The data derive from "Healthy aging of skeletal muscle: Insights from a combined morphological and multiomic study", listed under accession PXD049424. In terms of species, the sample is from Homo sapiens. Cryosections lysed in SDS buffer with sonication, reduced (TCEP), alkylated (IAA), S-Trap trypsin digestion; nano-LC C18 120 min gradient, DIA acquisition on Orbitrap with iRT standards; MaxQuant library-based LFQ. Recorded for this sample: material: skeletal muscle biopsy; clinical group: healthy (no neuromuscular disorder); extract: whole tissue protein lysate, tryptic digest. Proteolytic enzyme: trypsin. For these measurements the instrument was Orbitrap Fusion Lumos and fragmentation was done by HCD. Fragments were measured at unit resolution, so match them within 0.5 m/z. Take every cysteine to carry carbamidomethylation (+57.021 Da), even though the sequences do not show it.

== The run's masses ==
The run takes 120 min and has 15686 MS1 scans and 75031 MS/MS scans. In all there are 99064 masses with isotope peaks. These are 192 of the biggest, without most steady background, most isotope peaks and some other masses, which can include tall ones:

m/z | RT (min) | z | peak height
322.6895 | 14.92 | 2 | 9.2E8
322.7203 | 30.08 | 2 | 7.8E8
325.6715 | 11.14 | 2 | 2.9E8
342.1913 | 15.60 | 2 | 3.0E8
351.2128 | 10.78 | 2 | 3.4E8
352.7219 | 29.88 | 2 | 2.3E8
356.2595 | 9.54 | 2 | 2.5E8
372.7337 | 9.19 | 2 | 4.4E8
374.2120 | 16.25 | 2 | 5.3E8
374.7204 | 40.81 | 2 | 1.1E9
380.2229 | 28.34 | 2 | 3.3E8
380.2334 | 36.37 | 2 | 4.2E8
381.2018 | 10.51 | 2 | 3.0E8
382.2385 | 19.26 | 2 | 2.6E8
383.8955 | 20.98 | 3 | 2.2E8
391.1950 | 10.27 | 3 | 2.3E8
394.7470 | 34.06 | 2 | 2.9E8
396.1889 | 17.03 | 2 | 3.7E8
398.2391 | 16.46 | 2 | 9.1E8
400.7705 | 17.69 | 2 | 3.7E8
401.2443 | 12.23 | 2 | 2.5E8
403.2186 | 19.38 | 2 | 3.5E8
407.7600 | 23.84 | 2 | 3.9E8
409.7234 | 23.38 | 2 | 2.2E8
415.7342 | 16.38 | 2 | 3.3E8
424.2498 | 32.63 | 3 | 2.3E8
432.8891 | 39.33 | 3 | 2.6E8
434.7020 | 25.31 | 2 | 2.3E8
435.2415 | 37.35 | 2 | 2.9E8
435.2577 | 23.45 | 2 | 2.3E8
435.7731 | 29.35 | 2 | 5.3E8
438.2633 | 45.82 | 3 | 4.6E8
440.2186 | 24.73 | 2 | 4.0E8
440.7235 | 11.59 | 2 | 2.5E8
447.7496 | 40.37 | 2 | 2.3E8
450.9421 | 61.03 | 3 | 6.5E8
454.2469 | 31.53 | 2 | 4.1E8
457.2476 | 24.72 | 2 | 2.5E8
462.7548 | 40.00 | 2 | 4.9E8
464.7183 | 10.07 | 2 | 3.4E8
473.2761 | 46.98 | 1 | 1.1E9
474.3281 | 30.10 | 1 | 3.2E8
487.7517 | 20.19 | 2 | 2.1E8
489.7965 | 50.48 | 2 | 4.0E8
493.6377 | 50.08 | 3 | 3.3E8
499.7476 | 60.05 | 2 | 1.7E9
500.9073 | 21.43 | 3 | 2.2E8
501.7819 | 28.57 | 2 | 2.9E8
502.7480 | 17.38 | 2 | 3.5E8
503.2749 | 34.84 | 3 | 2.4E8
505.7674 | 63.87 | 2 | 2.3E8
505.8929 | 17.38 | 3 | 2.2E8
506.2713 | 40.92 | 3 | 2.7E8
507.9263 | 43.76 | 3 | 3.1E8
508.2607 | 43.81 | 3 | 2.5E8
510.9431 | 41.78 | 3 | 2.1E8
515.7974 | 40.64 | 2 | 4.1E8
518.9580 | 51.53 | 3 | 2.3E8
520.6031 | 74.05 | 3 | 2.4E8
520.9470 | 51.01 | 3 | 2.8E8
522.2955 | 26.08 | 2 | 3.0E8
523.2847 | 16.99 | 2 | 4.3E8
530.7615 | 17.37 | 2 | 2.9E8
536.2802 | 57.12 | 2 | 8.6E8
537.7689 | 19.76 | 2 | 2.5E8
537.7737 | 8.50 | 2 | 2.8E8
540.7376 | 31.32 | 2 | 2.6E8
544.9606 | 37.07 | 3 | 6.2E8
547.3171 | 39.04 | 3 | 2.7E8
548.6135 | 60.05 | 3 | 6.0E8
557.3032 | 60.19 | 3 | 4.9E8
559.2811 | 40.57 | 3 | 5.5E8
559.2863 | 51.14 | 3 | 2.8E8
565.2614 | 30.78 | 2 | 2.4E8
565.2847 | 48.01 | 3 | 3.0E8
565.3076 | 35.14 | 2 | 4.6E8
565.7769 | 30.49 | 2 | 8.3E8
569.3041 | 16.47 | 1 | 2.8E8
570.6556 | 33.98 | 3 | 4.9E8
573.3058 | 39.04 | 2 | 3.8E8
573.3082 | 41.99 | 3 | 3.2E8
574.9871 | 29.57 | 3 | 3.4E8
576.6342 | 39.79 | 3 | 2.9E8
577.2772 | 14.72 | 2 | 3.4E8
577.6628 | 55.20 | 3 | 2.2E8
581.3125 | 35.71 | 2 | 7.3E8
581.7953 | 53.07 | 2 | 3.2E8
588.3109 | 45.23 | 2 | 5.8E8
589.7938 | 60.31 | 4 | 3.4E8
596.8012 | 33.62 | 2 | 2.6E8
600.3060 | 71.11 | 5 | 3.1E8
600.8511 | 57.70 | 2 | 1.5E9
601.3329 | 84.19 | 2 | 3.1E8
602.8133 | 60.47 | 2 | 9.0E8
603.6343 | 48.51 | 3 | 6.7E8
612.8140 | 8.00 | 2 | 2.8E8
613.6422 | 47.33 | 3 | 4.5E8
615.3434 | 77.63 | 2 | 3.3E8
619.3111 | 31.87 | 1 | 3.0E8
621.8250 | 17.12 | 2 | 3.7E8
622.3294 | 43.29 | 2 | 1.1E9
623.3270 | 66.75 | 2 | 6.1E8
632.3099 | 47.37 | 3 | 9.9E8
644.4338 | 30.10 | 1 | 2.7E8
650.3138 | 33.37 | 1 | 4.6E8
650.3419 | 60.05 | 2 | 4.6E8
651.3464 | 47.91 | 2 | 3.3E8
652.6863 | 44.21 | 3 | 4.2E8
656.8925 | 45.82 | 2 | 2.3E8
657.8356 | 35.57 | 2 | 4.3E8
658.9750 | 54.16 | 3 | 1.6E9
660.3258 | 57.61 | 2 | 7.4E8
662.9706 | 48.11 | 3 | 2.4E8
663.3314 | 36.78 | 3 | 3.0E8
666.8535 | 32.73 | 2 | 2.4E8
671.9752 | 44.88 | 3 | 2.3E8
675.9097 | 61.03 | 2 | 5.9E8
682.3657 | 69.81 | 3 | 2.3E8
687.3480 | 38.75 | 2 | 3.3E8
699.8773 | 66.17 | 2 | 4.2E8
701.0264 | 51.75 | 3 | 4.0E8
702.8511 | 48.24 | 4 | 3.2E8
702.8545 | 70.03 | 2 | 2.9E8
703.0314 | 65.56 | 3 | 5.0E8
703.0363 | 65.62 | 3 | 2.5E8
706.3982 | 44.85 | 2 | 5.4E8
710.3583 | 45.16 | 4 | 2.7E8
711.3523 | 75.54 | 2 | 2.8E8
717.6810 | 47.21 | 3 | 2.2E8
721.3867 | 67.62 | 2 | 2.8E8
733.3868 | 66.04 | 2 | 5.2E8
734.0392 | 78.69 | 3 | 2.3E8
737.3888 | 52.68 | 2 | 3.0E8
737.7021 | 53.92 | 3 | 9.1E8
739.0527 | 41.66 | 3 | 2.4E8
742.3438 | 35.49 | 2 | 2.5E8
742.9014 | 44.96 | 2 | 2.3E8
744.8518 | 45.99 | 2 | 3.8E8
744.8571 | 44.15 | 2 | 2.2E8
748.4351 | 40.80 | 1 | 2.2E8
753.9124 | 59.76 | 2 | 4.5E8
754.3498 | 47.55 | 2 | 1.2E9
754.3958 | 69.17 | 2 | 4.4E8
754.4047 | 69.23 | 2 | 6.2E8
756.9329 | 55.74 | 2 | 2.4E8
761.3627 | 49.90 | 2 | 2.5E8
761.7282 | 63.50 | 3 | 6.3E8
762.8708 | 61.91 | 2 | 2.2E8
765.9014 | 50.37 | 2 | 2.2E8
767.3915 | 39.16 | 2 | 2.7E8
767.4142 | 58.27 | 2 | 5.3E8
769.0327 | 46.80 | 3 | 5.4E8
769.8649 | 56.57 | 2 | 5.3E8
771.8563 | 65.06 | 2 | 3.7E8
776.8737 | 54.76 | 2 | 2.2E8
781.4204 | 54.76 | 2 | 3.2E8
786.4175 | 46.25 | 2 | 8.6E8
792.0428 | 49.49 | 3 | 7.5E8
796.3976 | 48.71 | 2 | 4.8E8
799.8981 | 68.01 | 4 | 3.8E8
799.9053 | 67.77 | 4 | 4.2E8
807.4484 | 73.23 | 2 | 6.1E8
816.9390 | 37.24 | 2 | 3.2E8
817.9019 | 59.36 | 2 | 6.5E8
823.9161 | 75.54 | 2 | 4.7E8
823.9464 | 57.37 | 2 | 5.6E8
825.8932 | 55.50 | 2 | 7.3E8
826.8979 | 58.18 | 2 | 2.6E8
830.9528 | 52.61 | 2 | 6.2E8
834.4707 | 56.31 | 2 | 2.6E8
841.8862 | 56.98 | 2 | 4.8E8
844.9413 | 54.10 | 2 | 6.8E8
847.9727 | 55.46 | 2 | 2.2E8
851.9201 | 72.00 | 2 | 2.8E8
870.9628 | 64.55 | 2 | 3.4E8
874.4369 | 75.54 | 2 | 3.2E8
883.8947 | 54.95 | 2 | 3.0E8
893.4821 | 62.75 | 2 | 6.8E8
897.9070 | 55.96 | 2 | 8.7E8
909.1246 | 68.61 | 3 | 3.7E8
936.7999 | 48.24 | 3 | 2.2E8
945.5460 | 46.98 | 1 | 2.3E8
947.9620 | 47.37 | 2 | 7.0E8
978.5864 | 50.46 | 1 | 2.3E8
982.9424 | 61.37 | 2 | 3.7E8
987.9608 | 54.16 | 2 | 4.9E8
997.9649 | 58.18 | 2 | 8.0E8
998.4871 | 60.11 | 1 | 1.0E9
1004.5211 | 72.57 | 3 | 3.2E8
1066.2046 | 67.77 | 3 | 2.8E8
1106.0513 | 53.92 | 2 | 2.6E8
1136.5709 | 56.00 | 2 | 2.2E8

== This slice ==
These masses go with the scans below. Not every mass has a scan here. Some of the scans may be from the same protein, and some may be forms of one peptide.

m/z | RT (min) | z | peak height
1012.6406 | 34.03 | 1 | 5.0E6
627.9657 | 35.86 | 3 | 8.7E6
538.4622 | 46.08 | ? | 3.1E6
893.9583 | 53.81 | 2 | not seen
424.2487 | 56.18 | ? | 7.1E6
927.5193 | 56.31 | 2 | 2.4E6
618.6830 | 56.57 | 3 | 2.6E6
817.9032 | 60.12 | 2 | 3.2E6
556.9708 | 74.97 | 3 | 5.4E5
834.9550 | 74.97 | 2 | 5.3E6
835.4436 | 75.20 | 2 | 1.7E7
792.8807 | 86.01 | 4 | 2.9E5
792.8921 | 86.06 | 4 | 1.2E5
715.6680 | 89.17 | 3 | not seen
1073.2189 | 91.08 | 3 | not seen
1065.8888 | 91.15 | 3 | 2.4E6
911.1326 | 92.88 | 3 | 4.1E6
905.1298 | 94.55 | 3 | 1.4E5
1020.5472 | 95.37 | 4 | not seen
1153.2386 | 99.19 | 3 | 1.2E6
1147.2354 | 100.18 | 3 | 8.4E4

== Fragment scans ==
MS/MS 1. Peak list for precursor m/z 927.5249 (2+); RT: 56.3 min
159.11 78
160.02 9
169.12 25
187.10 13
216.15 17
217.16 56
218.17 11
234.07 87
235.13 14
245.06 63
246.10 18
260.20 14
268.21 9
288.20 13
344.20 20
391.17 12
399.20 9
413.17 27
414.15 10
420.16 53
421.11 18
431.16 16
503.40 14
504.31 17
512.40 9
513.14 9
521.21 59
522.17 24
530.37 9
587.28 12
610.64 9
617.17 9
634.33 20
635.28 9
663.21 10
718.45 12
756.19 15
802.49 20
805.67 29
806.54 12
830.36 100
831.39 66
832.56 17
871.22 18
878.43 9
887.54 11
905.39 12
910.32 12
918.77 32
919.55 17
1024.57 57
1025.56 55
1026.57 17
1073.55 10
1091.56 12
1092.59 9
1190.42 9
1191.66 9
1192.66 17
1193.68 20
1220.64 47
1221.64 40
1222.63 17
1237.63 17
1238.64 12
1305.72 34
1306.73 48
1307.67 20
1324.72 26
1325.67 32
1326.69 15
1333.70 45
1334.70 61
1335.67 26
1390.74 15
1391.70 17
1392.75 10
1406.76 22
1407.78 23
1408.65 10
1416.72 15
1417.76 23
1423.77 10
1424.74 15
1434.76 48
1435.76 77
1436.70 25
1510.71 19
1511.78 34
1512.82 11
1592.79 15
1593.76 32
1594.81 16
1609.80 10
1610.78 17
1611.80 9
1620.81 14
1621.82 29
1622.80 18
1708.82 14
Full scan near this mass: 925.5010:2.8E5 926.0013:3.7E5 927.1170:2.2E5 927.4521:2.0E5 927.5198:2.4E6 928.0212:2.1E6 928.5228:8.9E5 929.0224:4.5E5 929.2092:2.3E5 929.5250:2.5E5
Candidates:
- LMVSVSGRPPPVITWSK | probable, 90%
Protein: Titin (TTN, Q8WZ42)
Peaks accounted for: 830.36 b8 or y7 | 234.07 y2 | 159.11 imm. W | 245.06 b2 | 521.21 y4 | 1024.57 y9 | 217.16 a2 | 420.16 y3 | 1434.76 b14 | 1220.64 b12 | 1333.70 b13 | 1221.64 b12 M+1 | 918.77 prec-H2O 2+ | 805.67 y15 2+ | 413.17 b4-H2O | 1324.72 y12 | 522.17 y4 M+1 | 1417.76 b14-NH3 | 1406.76 y13-NH3 or a14 | 344.20 b3 | 634.33 y5 | 1510.71 y14 | 421.11 y3 M+1 | 871.22 y16 2+ | 1192.66 a12 | 1237.63 y11 | 431.16 b4 | 1416.72 b14-H2O | 1620.81 b15 | 1238.64 y11 M+1 | 414.15 b4-H2O M+1 | 1423.77 y13 | 1609.80 y15 | 635.28 y5 M+1 | 530.37 b5

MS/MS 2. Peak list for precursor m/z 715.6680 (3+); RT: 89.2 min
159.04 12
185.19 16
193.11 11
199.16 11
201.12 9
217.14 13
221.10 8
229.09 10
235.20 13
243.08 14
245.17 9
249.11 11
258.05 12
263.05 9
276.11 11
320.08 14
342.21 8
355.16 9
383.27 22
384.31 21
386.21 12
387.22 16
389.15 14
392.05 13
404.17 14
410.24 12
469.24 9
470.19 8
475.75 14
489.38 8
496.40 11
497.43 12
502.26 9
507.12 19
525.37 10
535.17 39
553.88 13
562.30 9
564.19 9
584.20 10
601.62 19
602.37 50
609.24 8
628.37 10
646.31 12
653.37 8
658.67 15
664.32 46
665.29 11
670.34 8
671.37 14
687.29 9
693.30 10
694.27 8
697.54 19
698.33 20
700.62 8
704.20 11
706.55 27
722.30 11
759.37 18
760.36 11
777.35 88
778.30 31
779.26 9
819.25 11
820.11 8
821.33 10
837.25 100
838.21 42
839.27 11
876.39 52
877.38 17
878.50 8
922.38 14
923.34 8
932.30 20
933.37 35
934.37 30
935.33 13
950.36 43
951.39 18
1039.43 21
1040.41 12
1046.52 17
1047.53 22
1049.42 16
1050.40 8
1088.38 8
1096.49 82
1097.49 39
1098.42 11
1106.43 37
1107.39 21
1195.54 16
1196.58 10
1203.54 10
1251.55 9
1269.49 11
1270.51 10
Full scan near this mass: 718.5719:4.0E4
Candidates:
- PMYDGGTDIVGYVLEMQEK | confident, 99%
Protein: Titin (TTN, Q8WZ42)
Peaks accounted for: 837.25 b8 | 777.35 y6 | 1096.49 y9 | 876.39 y7 | 664.32 y5 | 950.36 b9 | 838.21 b8 M+1 | 1097.49 y9 M+1 | 535.17 y4 | 1106.43 b11 | 778.30 y6 M+1 | 1039.43 y8 | 1107.39 b11 M+1 | 932.30 b9-H2O | 507.12 b4 | 759.37 y6-H2O | 951.39 b9 M+1 | 1195.54 y10 | 1049.42 b10 | 475.75 b9 2+ | 404.17 y3 | 389.15 y6 2+ | 553.88 b11 2+ | 392.05 b3 | 258.05 y2-H2O | 1040.41 y8 M+1 | 1269.49 b12 | 760.36 y6-H2O M+1 | 665.29 y5 M+1 | 276.11 y2 | 722.30 b7 | 819.25 b8-H2O | 704.20 b7-H2O | 525.37 b10 2+ | 1196.58 y10 M+1 | 229.09 b2 | 1270.51 b12 M+1 | 564.19 b5 | 1050.40 b10 M+1 | 1088.38 b11-H2O

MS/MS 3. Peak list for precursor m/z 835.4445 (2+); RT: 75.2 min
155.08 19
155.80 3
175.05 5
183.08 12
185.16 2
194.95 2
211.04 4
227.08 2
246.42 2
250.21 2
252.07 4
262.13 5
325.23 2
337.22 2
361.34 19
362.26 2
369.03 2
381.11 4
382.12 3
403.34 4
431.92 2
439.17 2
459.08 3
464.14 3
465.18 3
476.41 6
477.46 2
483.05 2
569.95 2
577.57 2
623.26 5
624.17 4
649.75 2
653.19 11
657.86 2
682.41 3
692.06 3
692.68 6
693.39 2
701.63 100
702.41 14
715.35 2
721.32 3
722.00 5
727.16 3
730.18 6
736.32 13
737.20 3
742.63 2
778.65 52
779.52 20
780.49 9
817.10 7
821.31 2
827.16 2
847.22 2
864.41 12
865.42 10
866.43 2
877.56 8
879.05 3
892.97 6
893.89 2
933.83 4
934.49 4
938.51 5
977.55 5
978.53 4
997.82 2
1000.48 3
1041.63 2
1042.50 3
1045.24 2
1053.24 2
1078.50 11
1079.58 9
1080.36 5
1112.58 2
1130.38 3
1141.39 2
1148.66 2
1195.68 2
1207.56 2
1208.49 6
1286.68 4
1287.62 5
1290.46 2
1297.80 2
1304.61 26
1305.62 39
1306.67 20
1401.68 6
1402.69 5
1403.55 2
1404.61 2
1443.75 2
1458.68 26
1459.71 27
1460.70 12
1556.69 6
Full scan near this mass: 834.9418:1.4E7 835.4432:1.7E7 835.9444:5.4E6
Candidates:
- IPGPPETLQ[Deamidated]IFDVSR | probable, 90%
Protein: Titin (TTN, Q8WZ42)
Peaks accounted for: 701.63 y12 2+ | 778.65 y14 2+ | 1305.62 y11 | 1459.71 y13 | 1306.67 y11 M+1 | 361.34 y3 | 736.32 y6 | 1460.70 y13 M+1 | 183.08 a2 | 653.19 y11 2+ | 865.42 y7 | 1079.58 y9 | 1556.69 y14 | 1208.49 y10 | 623.26 y5 | 1287.62 y11-H2O | 262.13 y2 | 175.05 y1 | 211.04 b2 | 934.49 b9 | 737.20 y6 M+1 | 250.21 b3-H2O | 362.26 y3 M+1 | 337.22 a4 | 866.43 y7 M+1

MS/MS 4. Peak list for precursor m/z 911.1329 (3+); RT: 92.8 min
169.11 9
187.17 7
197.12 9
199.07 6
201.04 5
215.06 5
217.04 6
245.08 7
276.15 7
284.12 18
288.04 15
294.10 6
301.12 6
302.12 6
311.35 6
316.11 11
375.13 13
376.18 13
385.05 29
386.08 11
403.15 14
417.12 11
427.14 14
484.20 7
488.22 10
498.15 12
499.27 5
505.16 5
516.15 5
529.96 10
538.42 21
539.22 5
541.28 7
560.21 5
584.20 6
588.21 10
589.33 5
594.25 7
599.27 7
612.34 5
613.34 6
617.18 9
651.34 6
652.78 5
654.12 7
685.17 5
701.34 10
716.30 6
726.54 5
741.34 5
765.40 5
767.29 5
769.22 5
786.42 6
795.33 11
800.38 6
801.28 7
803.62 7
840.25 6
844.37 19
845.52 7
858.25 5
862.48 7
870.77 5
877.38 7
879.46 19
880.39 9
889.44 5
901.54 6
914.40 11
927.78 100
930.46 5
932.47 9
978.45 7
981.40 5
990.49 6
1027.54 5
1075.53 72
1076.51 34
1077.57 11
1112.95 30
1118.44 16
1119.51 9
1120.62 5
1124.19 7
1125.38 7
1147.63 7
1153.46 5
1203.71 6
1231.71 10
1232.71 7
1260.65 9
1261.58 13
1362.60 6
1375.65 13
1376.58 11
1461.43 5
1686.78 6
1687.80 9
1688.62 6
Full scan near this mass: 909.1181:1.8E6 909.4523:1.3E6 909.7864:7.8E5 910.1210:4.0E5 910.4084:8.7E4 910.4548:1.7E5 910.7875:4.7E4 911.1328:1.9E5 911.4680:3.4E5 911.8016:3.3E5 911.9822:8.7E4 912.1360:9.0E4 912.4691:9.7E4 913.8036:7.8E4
Candidates:
- DSVTITWEIPTIDGGAPVNNYIVEK | confident, 99%
Protein: Titin (TTN, Q8WZ42)
Peaks accounted for: 1075.53 y9 | 1076.51 y9 M+1 | 385.05 b4-H2O | 538.42 y9 2+ | 844.37 y16 2+ | 879.46 y7 | 284.12 b3-H2O | 403.15 b4 | 1375.65 y13 | 375.13 y3 or a4 | 498.15 b5-H2O | 795.33 y15 2+ | 1376.58 y13 M+1 | 386.08 b4-H2O M+1 | 914.40 b8-H2O | 488.22 y4 or a5 | 1260.65 y12 | 617.18 b6 | 932.47 b8 | 880.39 y7 M+1 | 276.15 y2 | 862.48 y7-NH3 | 978.45 y8 | 877.38 b17 2+ | 599.27 b6-H2O | 1686.78 y16 | 1203.71 y11 | 651.34 y5 | 1027.54 b9-H2O | 499.27 b5-H2O M+1 | 516.15 b5 | 765.40 y6

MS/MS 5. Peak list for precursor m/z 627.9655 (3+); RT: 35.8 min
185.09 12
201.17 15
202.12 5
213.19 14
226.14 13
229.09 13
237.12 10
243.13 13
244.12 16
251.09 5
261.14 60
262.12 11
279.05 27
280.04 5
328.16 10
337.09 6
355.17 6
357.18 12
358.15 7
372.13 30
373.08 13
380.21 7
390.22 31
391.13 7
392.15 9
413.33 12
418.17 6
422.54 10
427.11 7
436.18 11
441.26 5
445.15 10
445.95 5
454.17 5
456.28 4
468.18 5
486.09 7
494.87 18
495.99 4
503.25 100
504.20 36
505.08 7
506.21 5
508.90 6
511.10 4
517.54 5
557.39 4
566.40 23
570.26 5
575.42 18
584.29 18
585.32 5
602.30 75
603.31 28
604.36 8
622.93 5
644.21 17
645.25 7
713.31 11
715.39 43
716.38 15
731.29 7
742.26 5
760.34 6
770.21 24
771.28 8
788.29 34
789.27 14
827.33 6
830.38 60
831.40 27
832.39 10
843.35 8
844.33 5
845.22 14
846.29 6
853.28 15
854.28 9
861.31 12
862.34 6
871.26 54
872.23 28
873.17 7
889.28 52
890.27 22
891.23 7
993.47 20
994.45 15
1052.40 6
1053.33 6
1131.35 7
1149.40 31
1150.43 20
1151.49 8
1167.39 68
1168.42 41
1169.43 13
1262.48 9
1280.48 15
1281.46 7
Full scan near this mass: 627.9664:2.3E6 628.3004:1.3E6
Candidates:
- EADRGDSGTYDLVLENK | confident, 99%
Protein: Titin (TTN, Q8WZ42)
Peaks accounted for: 503.25 y4 | 602.30 y5 | 1167.39 b11 | 830.38 y7 | 261.14 y2 | 871.26 b9-H2O | 889.28 b9 | 715.39 y6 | 1168.42 b11 M+1 | 504.20 y4 M+1 | 788.29 b8 | 390.22 y3 | 1149.40 b11-H2O | 372.13 y3-H2O | 872.23 b9-H2O M+1 | 603.31 y5 M+1 | 831.40 y7 M+1 | 890.27 b9 M+1 | 1150.43 b11-H2O M+1 | 993.47 y8 | 575.42 b11-H2O 2+ | 584.29 b11 2+ or y5-H2O | 644.21 b6 | 244.12 y2-NH3 | 994.45 y8 M+1 | 1280.48 b12 | 716.38 y6 M+1 | 201.17 b2 | 789.27 b8 M+1 | 243.13 y2-H2O | 436.18 b9-H2O 2+ | 713.31 b7-H2O | 445.15 b9 2+ | 1262.48 b12-H2O | 645.25 b6 M+1 | 391.13 y3 M+1 | 731.29 b7 | 1281.46 b12 M+1 | 1052.40 b10 | 454.17 b4-H2O | 511.10 b5-H2O

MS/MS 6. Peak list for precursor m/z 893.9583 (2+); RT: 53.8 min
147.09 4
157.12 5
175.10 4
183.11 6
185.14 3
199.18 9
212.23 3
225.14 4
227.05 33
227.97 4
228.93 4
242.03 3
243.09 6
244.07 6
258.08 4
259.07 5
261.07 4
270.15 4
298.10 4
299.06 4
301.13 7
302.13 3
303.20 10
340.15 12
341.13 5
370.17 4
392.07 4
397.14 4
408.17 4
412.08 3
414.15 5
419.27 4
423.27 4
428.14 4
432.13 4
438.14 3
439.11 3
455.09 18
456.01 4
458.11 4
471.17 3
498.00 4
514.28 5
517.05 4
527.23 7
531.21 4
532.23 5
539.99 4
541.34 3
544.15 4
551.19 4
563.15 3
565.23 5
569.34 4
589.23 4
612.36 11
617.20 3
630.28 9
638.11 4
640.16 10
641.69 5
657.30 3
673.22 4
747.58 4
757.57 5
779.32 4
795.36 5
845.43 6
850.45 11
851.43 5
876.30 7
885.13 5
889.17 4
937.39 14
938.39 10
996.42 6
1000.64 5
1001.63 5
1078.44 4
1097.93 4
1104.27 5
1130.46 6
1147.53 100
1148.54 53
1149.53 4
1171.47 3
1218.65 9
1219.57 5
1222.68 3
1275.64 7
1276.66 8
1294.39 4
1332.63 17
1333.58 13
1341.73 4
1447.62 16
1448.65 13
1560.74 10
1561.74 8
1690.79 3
Candidates:
- PELDGGAPLSGYVVEQR | probable, 90%
Protein: Titin (TTN, Q8WZ42)
Peaks accounted for: 1147.53 y10 | 1148.54 y10 M+1 | 227.05 b2 | 455.09 b4 | 1332.63 y13 | 1447.62 y14 | 937.39 y8 or b10 | 1448.65 y14 M+1 | 1333.58 y13 M+1 | 340.15 b3 | 612.36 y5-H2O or a7 | 850.45 y7 or b9 | 1560.74 y15 | 303.20 y2 | 640.16 b7 | 199.18 a2 | 1218.65 y11 | 630.28 y5 | 1561.74 y15 M+1 | 1275.64 y12 | 845.43 y16 2+ | 1130.46 y10-NH3 | 414.15 y3-H2O | 157.12 y1-H2O | 1219.57 y11 M+1 | 514.28 y4-NH3 | 175.10 y1 | 531.21 y4 | 456.01 b4 M+1 | 569.34 b6 | 551.19 b6-H2O | 432.13 y3

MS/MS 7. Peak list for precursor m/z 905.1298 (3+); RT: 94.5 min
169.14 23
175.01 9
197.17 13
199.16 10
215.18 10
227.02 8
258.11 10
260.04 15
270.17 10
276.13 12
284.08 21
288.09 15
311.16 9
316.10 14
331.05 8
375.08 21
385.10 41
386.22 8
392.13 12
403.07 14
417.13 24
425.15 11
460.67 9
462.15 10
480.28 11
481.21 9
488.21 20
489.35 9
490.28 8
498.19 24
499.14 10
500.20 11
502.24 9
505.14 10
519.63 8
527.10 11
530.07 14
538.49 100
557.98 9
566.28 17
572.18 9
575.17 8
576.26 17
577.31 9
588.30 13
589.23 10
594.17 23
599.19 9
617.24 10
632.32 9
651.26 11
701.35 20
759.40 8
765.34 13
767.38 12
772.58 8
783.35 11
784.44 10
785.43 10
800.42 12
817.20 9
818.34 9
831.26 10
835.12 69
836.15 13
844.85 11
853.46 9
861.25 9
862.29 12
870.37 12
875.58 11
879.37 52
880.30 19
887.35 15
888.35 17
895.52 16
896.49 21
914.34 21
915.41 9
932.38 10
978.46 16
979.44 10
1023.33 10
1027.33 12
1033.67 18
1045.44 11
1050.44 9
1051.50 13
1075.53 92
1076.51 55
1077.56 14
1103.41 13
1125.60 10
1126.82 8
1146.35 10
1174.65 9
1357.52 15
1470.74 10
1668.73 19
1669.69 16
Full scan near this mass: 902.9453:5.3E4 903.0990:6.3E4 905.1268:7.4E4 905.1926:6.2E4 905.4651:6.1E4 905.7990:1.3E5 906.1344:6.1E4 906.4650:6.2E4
Relative to scan 4, this peptide measures about 18.01 Da lighter. Recurring here: scan 4's b8, y2, y5, y6, y7, y8, y9 and y9 2+. Moved by the same mass, divided by the ion's charge: that scan's y13 to 1357.52, y16 to 1668.73, y16 2+ to 835.12.
Candidates:
- DSVTITWEIPTID[Dehydrated]GGAPVNNYIVEK | likely, 75%
- DSVTITWEIPT[Dehydrated]IDGGAPVNNYIVEK | unlikely, 5%
The site of the modification is ambiguous.
Protein: Titin (TTN, Q8WZ42)
Peaks accounted for (first sequence): 538.49 y9 2+ | 1075.53 y9 | 835.12 y16 2+ | 1076.51 y9 M+1 | 879.37 y7 | 385.10 b4-H2O | 498.19 b5-H2O | 375.08 y3 or a4 | 914.34 b8-H2O | 284.08 b3-H2O | 488.21 y4 | 1668.73 y16 | 880.30 y7 M+1 | 1669.69 y16 M+1 | 978.46 y8 | 1357.52 y13 | 403.07 b4 | 765.34 y6 | 276.13 y2 | 651.26 y5 | 1045.44 b9 | 1470.74 y14 | 979.44 y8 M+1 | 499.14 b5-H2O M+1 | 932.38 b8 | 617.24 b6 | 175.01 a2 | 599.19 b6-H2O | 915.41 b8-H2O M+1 | 386.22 b4-H2O M+1

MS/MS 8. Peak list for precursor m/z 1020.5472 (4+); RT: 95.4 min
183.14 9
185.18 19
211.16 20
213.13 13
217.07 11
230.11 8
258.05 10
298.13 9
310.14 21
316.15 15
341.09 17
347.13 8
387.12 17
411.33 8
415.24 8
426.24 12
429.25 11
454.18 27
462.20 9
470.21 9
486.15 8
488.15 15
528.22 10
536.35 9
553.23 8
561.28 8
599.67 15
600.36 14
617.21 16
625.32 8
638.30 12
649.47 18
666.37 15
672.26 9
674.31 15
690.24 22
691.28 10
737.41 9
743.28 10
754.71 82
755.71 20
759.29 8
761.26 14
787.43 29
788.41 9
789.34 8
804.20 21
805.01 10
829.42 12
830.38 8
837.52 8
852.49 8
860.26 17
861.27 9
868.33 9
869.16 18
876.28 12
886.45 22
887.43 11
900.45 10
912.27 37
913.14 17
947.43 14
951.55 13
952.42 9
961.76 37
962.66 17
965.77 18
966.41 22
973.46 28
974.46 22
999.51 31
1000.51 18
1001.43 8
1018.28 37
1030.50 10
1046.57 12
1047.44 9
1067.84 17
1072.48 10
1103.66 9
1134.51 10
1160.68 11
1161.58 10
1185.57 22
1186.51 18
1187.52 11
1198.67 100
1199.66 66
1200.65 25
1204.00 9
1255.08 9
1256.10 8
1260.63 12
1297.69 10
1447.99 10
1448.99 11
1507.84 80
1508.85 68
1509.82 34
Candidates:
- VLPENIYGIGEPCETSDAVLVSEVPLVPAKLEVVDVTK | confident, 98%
Protein: Titin (TTN, Q8WZ42)
Peaks accounted for: 1198.67 y11 | 754.71 y14 2+ | 1507.84 y14 | 1508.85 y14 M+1 | 1199.66 y11 M+1 | 961.76 y18 2+ | 912.27 y17 2+ | 1018.28 y19 2+ | 999.51 b9 | 1185.57 b11 | 886.45 b8 | 804.20 y15 2+ | 310.14 b3 | 185.18 a2 | 1000.51 b9 M+1 | 1186.51 b11 M+1 | 1067.84 y20 2+ | 666.37 b6 | 213.13 b2 | 638.30 a6 | 829.42 b7 | 887.43 b8 M+1 | 1160.68 y22 2+ | 1030.50 y9 | 1447.99 y27 2+ | 1297.69 y12 | 462.20 y4 | 830.38 b7 M+1 | 553.23 b5 | 230.11 y2-H2O | 411.33 a4 | 347.13 y3 | 415.24 b7 2+ | 561.28 y5

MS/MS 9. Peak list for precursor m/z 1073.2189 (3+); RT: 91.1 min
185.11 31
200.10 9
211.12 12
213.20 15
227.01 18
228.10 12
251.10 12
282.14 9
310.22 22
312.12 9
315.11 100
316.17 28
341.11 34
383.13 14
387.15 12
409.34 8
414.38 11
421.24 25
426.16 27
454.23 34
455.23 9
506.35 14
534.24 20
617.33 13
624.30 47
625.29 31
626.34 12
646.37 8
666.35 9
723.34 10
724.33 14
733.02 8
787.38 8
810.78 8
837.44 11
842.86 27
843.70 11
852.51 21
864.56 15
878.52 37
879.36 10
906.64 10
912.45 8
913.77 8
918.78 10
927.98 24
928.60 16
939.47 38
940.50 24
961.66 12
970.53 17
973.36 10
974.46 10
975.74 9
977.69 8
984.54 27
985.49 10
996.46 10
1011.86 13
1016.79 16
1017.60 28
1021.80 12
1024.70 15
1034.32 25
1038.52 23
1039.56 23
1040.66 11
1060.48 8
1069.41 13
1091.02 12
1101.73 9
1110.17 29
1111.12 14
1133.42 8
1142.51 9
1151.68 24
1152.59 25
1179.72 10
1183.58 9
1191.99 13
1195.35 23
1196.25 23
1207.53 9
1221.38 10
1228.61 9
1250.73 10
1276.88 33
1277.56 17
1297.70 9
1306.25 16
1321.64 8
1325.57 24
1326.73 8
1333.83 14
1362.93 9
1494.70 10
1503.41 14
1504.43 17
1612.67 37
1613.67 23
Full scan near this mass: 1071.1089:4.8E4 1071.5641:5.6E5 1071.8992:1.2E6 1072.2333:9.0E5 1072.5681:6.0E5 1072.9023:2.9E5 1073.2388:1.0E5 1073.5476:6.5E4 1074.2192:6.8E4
Compared with scan 8, this peptide measures about 861.52 Da lighter. Shared peaks include that scan's b2, b3 and b6.
Candidates:
- VLPENIYGIGEPCETSDAVLVSEVPLVPAK with a sodium ion in place of a proton (+21.982 Da); the site is not settled | probable, 90%
Protein: Titin (TTN, Q8WZ42)
Peaks accounted for: 315.11 y3 | 624.30 y6 | 939.47 y9 | 1276.88 y24 2+ | 185.11 a2 | 1110.17 y21 2+ | 984.54 b18 2+ | 940.50 y9 M+1 | 1151.68 y11 | 1038.52 y10 | 1195.35 y23 2+ | 310.22 b3 | 852.51 y8 | 213.20 b2 | 1503.41 y28 2+ | 1250.73 y12 | 723.34 y7 | 1183.58 b22 2+ | 666.35 b6 | 200.10 y2-H2O | 1207.53 b11 | 1297.70 b24 2+ | 282.14 a3 | 1321.64 y13

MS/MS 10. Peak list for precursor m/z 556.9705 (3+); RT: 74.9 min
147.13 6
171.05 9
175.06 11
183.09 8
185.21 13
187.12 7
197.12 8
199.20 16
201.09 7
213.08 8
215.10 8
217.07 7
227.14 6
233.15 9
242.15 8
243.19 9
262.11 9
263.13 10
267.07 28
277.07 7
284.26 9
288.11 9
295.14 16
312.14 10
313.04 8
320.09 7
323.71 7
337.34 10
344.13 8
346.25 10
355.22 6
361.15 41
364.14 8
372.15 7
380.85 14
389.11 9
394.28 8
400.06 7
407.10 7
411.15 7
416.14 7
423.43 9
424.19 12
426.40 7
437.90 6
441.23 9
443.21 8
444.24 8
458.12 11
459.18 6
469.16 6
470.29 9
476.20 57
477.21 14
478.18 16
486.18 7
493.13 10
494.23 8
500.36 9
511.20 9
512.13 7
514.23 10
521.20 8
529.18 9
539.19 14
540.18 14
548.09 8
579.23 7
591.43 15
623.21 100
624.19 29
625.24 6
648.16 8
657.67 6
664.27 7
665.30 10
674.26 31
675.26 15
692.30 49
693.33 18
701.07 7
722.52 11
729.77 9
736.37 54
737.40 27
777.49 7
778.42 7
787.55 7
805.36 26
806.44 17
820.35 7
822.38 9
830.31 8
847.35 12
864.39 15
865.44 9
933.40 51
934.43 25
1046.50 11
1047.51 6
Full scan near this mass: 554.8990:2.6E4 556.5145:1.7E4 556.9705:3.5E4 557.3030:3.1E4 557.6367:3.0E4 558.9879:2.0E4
Against scan 3, the neutral mass is about 0.98 Da lighter. Shared peaks include that scan's y1, y2, y3, y5, y6 and y14 2+.
Candidates:
- IPGPPETLQIFDVSR | confident, 99%
Protein: Titin (TTN, Q8WZ42)
Peaks accounted for: 623.21 y5 | 476.20 y4 | 736.37 y6 | 933.40 b9 | 692.30 b7 | 361.15 y3 | 674.26 b7-H2O | 624.19 y5 M+1 | 737.40 y6 M+1 | 805.36 b8 | 934.43 b9 M+1 | 693.33 b7 M+1 | 806.44 b8 M+1 | 864.39 y7 | 675.26 b7-H2O M+1 | 477.21 y4 M+1 | 847.35 y7-NH3 | 175.06 y1 | 1046.50 b10 | 312.14 y5 2+ | 729.77 y13 2+ | 865.44 y7 M+1 | 262.11 y2 | 444.24 b5-H2O | 344.13 y3-NH3 | 778.42 y14 2+ | 1047.51 b10 M+1

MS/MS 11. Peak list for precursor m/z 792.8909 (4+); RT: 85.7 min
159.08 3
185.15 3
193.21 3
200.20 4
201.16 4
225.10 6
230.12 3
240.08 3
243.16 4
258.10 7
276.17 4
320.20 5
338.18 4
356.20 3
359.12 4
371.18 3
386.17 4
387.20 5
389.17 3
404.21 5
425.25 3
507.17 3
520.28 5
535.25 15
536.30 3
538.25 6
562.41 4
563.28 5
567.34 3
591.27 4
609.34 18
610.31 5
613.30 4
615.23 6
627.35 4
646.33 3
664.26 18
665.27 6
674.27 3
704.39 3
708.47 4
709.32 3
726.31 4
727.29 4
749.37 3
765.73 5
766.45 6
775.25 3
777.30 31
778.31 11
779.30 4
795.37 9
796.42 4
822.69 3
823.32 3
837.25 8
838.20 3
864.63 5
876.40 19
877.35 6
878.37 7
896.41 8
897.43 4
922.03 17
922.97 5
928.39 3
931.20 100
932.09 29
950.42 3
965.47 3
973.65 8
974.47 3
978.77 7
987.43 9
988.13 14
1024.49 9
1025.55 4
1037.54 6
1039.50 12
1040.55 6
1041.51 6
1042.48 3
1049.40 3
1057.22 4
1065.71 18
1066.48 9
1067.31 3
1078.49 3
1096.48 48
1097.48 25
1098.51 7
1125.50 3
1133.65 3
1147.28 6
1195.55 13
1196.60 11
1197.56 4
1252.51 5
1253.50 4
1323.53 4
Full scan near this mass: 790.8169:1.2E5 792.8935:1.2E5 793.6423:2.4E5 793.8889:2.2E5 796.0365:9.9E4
Relative to scan 2, the neutral mass is about 1023.55 Da heavier. Recurring here: that scan's y3, y4, y5, y6, y7, y8, y9 and y10. Shifted by that mass, divided by the ion's charge: scan 2's b2 to 1252.51 (b11 here), b9 2+ to 987.43 (b18 2+ here), b11 2+ to 1065.71 (b20 2+ here).
Candidates:
- HSISLAWTKPMYDGGTDIVGYVLEMQEK | confident, 99%
Protein: Titin (TTN, Q8WZ42)
Peaks accounted for: 931.20 b17 2+ | 1096.48 y9 | 777.30 y6 | 1097.48 y9 M+1 | 876.40 y7 | 609.34 b6 | 1065.71 b20 2+ | 664.26 y5 | 922.03 b17-H2O 2+ | 535.25 y4 | 1195.55 y10 | 1039.50 y8 | 778.31 y6 M+1 | 987.43 b18 2+ | 1024.49 b9 or y18 2+ | 795.37 b7 | 896.41 b8 | 258.10 y2-H2O | 225.10 b2 | 665.27 y5 M+1 | 1040.55 y8 M+1 | 538.25 b5 | 404.21 y3 | 610.31 b6 M+1 | 1252.51 b11 | 897.43 b8 M+1 | 386.17 y3-H2O | 796.42 b7 M+1 | 338.18 b3 | 591.27 b6-H2O | 1253.50 b11 M+1 | 276.17 y2 | 159.08 imm. W | 425.25 b4 | 536.30 y4 M+1 | 1078.49 y9-H2O

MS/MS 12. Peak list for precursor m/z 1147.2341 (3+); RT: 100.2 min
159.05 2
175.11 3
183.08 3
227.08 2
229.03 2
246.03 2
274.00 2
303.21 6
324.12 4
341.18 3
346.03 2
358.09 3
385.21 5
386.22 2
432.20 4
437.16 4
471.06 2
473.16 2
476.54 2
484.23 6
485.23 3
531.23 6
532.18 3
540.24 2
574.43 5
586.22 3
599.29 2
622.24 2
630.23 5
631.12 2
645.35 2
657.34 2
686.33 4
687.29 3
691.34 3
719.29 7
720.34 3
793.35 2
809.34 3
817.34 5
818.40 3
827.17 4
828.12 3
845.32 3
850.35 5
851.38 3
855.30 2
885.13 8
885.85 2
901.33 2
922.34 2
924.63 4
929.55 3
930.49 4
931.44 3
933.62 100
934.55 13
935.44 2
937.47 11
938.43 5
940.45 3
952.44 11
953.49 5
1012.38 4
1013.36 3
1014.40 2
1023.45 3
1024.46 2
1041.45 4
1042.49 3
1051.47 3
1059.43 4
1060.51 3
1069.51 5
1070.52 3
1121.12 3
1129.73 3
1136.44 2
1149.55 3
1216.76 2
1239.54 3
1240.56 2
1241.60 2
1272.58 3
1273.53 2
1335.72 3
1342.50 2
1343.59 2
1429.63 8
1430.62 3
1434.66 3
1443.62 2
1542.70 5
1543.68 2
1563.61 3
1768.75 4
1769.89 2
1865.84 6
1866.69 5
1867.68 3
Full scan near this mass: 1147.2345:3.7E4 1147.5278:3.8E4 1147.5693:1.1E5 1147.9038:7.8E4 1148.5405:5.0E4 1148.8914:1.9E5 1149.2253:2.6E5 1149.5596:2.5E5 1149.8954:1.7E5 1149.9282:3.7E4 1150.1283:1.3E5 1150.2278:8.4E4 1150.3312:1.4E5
Against scan 6, this peptide measures about 1652.78 Da heavier. Recurring here: that scan's y1, y2, y3, y4 and y5.
Candidates:
- IDEIDATSITISWEPPELD[Dehydrated]GGAPLSGYVVEQR | likely, 75%
Protein: Titin (TTN, Q8WZ42), if the peptide is right
Peaks accounted for: 933.62 y18 2+ | 937.47 y8 | 885.13 y17 2+ or b16 2+ | 1429.63 y14 | 1865.84 y18 | 531.23 y4 | 303.21 y2 | 1866.69 y18 M+1 | 817.34 a8 | 850.35 y7 | 1542.70 y15 | 630.23 y5 | 938.43 y8 M+1 | 432.20 y3 | 1059.43 b10 | 1041.45 b10-H2O | 1430.62 y14 M+1 | 358.09 b3 | 175.11 y1 | 851.38 y7 M+1 | 1042.49 b10-H2O M+1 | 1060.51 b10 M+1 | 586.22 b5 | 845.32 b8 | 532.18 y4 M+1 | 793.35 y6 | 229.03 b2 | 159.05 imm. W | 1543.68 y15 M+1 | 631.12 y5 M+1 | 657.34 b6

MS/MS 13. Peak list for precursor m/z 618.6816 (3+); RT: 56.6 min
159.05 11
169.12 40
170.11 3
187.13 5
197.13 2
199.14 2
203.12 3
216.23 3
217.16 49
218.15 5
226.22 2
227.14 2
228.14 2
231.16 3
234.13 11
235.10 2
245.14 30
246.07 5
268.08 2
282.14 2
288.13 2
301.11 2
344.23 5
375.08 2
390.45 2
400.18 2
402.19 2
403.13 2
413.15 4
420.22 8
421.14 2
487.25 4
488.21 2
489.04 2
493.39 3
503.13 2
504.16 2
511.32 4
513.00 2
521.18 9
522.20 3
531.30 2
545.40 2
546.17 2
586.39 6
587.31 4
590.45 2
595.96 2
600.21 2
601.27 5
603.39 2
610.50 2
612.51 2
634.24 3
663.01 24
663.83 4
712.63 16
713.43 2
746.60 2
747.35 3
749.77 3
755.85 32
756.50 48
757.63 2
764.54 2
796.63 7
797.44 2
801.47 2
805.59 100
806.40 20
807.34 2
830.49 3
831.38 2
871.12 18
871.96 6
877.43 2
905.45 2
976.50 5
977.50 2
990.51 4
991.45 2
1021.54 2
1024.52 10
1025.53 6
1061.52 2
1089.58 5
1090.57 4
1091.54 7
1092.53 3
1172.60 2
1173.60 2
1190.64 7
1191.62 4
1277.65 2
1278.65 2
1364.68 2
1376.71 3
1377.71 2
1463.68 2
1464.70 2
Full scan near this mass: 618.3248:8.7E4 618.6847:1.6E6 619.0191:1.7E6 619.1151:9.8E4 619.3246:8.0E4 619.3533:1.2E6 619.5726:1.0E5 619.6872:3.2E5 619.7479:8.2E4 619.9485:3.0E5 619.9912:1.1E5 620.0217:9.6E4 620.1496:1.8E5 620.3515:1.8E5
Same neutral mass as scan 1, at another charge and at about the same time. The peaks in common include scan 1's b2, b3, y2, y3, y4, y5, y15 2+ and y16 2+.
Candidates:
- LMVSVSGRPPPVITWSK | confident, 99%
Protein: Titin (TTN, Q8WZ42)
Peaks accounted for: 805.59 y15 2+ | 217.16 a2 | 755.85 y14 2+ | 245.14 b2 | 663.01 y12 2+ | 871.12 y16 2+ | 712.63 y13 2+ | 159.05 imm. W | 234.13 y2 | 1024.52 y9 or b10 | 521.18 y4 | 420.22 y3 | 344.23 b3 | 634.24 y5 | 522.20 y4 M+1 | 402.19 y3-H2O | 421.14 y3 M+1

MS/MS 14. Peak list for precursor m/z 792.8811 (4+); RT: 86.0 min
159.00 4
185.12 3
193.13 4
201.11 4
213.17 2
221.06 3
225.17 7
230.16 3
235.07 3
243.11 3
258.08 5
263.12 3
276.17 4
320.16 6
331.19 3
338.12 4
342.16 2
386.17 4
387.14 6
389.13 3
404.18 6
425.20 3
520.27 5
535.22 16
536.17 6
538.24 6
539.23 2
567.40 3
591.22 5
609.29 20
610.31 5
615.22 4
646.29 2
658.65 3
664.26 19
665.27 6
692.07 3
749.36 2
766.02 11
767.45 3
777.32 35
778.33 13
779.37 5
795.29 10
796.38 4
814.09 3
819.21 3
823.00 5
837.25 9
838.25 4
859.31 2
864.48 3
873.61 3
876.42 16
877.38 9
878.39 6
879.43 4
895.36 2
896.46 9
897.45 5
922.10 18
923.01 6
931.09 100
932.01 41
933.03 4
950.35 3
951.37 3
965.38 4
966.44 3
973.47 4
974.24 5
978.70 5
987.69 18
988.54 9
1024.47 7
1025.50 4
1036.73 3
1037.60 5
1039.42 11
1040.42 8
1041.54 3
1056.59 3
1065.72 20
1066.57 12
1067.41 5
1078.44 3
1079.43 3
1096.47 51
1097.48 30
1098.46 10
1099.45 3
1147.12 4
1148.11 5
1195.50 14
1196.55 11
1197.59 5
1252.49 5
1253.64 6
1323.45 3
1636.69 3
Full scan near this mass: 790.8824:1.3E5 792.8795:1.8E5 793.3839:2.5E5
The same precursor as scan 11 and at about the same time. The peaks in common include that scan's y3, y4, y5, y6, y7, y8, y9 and y10.
Candidates:
- HSISLAWTKPMYDGGTDIVGYVLEMQEK | probable, 90%
Protein: Titin (TTN, Q8WZ42)
Peaks accounted for: 931.09 b17 2+ | 1096.47 y9 | 777.32 y6 | 1097.48 y9 M+1 | 1065.72 b20 2+ | 609.29 b6 | 664.26 y5 | 987.69 b18 2+ | 922.10 b17-H2O 2+ | 876.42 y7 | 535.22 y4 | 1195.50 y10 | 778.33 y6 M+1 | 1039.42 y8 | 766.02 b13 2+ | 795.29 b7 | 896.46 b8 | 1040.42 y8 M+1 | 225.17 b2 | 665.27 y5 M+1 | 320.16 b3-H2O | 538.24 b5 | 387.14 y3-NH3 | 404.18 y3 | 536.17 y4 M+1 | 823.00 b15 2+ | 897.45 b8 M+1 | 258.08 y2-H2O | 610.31 b6 M+1 | 338.12 b3 | 276.17 y2 | 1147.12 b21 2+ | 796.38 b7 M+1 | 386.17 y3-H2O | 159.00 imm. W | 1079.43 y9-NH3 | 1078.44 y9-H2O | 425.20 b4 | 539.23 b5 M+1 | 646.29 y5-H2O

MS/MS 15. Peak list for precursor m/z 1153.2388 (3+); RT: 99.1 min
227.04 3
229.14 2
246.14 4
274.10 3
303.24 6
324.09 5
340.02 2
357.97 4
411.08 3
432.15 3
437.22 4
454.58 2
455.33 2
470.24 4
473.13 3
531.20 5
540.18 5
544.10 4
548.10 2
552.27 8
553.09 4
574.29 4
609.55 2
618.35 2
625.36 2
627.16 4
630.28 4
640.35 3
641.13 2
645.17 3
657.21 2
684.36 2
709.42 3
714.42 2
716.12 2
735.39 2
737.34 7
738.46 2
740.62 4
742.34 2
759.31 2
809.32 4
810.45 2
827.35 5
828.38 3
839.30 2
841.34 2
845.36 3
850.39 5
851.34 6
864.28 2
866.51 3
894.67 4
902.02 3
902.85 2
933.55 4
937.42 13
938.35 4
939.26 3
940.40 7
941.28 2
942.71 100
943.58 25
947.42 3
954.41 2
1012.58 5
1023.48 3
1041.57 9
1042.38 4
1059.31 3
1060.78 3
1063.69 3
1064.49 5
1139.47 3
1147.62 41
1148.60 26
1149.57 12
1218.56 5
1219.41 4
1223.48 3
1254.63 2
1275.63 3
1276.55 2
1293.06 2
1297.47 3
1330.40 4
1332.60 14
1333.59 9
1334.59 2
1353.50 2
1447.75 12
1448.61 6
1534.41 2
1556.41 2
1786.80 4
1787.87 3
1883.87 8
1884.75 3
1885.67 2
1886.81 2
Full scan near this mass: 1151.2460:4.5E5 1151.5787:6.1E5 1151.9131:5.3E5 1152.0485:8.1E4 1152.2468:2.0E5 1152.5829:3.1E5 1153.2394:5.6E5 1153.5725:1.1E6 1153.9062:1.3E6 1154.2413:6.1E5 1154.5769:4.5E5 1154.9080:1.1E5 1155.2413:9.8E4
Relative to scan 6, the neutral mass is about 1670.79 Da heavier. Shared peaks include scan 6's y3, y4, y5, y10, y11, y12, y13 and y14.
Candidates:
- IDEIDATSITISWEPPELDGGAPLSGYVVEQR | confident, 99%
Protein: Titin (TTN, Q8WZ42)
Peaks accounted for: 942.71 y18 2+ | 1147.62 y10 | 1148.60 y10 M+1 | 1332.60 y13 | 937.42 y8 | 1447.75 y14 | 1041.57 b10-H2O | 1333.59 y13 M+1 | 1883.87 y18 | 1448.61 y14 M+1 | 303.24 y2 | 531.20 y4 | 850.39 y7 | 827.35 b8-H2O | 1218.56 y11 | 574.29 y10 2+ | 1786.80 y17 | 938.35 y8 M+1 | 630.28 y5 | 1219.41 y11 M+1 | 1042.38 b10-H2O M+1 | 828.38 b8-H2O M+1 | 432.15 y3 | 1884.75 y18 M+1 | 1787.87 y17 M+1 | 1275.63 y12 | 657.21 b6 | 1276.55 y12 M+1 | 229.14 b2

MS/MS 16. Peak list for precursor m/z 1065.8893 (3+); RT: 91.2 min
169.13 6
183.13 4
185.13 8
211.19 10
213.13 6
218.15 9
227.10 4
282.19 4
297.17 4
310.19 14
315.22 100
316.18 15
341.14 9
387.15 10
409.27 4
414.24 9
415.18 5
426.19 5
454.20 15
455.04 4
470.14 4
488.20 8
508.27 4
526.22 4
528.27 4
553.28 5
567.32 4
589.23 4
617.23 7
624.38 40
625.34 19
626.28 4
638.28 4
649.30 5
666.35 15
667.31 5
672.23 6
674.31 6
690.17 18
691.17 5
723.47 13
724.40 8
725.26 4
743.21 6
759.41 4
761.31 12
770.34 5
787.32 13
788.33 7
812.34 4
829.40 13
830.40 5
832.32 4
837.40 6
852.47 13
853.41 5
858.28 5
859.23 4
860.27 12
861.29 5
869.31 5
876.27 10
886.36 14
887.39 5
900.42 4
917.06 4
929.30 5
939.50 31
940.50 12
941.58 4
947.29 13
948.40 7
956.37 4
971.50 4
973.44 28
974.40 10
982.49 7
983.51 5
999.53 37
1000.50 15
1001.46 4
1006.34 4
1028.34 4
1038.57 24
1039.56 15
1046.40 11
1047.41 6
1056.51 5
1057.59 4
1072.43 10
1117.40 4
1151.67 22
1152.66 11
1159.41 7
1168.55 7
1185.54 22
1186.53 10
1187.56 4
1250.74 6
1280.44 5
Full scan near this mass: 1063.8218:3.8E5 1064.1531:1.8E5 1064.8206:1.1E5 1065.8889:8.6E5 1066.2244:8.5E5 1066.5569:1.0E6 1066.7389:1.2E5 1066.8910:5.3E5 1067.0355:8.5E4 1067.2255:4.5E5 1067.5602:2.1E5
Compared with scan 9, the neutral mass is about 21.99 Da lighter. Shared peaks include that scan's y3, y6, y7, y8, y9, y10, y11 and y12. Shifted by that mass, divided by the ion's charge: that scan's b11 to 1185.54, b18 2+ to 973.44.
Candidates:
- VLPENIYGIGEPCETSDAVLVSEVPLVPAK | confident, 99%
Protein: Titin (TTN, Q8WZ42)
Peaks accounted for: 315.22 y3 | 624.38 y6 | 999.53 b9 | 939.50 y9 | 973.44 b18 2+ | 1038.57 y10 | 1185.54 b11 | 1151.67 y11 | 625.34 y6 M+1 | 1000.50 b9 M+1 | 666.35 b6 | 310.19 b3 | 886.36 b8 | 852.47 y8 | 829.40 b7 | 723.47 y7 | 940.50 y9 M+1 | 1152.66 y11 M+1 | 1186.53 b11 M+1 | 414.24 y4 | 218.15 y2 | 185.13 a2 | 982.49 b9-NH3 | 1168.55 b11-NH3 | 1250.74 y12 | 213.13 b2 | 649.30 b6-NH3 | 887.39 b8 M+1 | 1056.51 b10 | 553.28 b5 | 667.31 b6 M+1 | 853.41 y8 M+1 | 983.51 b9-NH3 M+1 | 830.40 b7 M+1 | 297.17 y3-H2O | 282.19 a3 | 1057.59 b10 M+1

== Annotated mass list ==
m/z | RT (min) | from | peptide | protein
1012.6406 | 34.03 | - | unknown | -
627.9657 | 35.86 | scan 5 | EADRGDSGTYDLVLENK | TTN
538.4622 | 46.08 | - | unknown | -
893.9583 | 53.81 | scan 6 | PELDGGAPLSGYVVEQR | TTN
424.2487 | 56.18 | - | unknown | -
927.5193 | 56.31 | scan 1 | LMVSVSGRPPPVITWSK | TTN
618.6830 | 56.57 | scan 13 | LMVSVSGRPPPVITWSK | TTN
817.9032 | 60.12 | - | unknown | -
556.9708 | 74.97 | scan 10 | IPGPPETLQIFDVSR | TTN
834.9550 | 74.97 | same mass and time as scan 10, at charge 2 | IPGPPETLQIFDVSR | TTN
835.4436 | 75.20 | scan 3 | IPGPPETLQ[Deamidated]IFDVSR | TTN
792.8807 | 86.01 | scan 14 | HSISLAWTKPMYDGGTDIVGYVLEMQEK | TTN
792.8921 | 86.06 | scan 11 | HSISLAWTKPMYDGGTDIVGYVLEMQEK | TTN
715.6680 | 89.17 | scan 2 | PMYDGGTDIVGYVLEMQEK | TTN
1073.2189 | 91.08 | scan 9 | VLPENIYGIGEPCETSDAVLVSEVPLVPAK plus a sodium ion in place of a proton (+21.982 Da), site not determined | TTN
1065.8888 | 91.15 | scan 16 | VLPENIYGIGEPCETSDAVLVSEVPLVPAK | TTN
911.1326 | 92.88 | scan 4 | DSVTITWEIPTIDGGAPVNNYIVEK | TTN
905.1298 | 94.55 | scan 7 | DSVTITWEIPTID[Dehydrated]GGAPVNNYIVEK (site uncertain) | TTN
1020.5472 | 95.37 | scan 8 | VLPENIYGIGEPCETSDAVLVSEVPLVPAKLEVVDVTK | TTN
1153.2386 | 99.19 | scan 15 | IDEIDATSITISWEPPELDGGAPLSGYVVEQR | TTN
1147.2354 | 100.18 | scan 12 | IDEIDATSITISWEPPELD[Dehydrated]GGAPLSGYVVEQR (uncertain) | TTN, if the peptide is right

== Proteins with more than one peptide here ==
- Scans 1, 2, 3, 4, 5, 6, 7, 8, 9, 10, 11, 13, 14, 15 and 16: 10 peptides of Titin (TTN, Q8WZ42). These scans cover residues 30283-30310, 30393-30409, 30479-30503, 30538-30575, 30768-30799, 30858-30872 and 31123-31139 of its 34350 residues. Scan 12 may belong here too.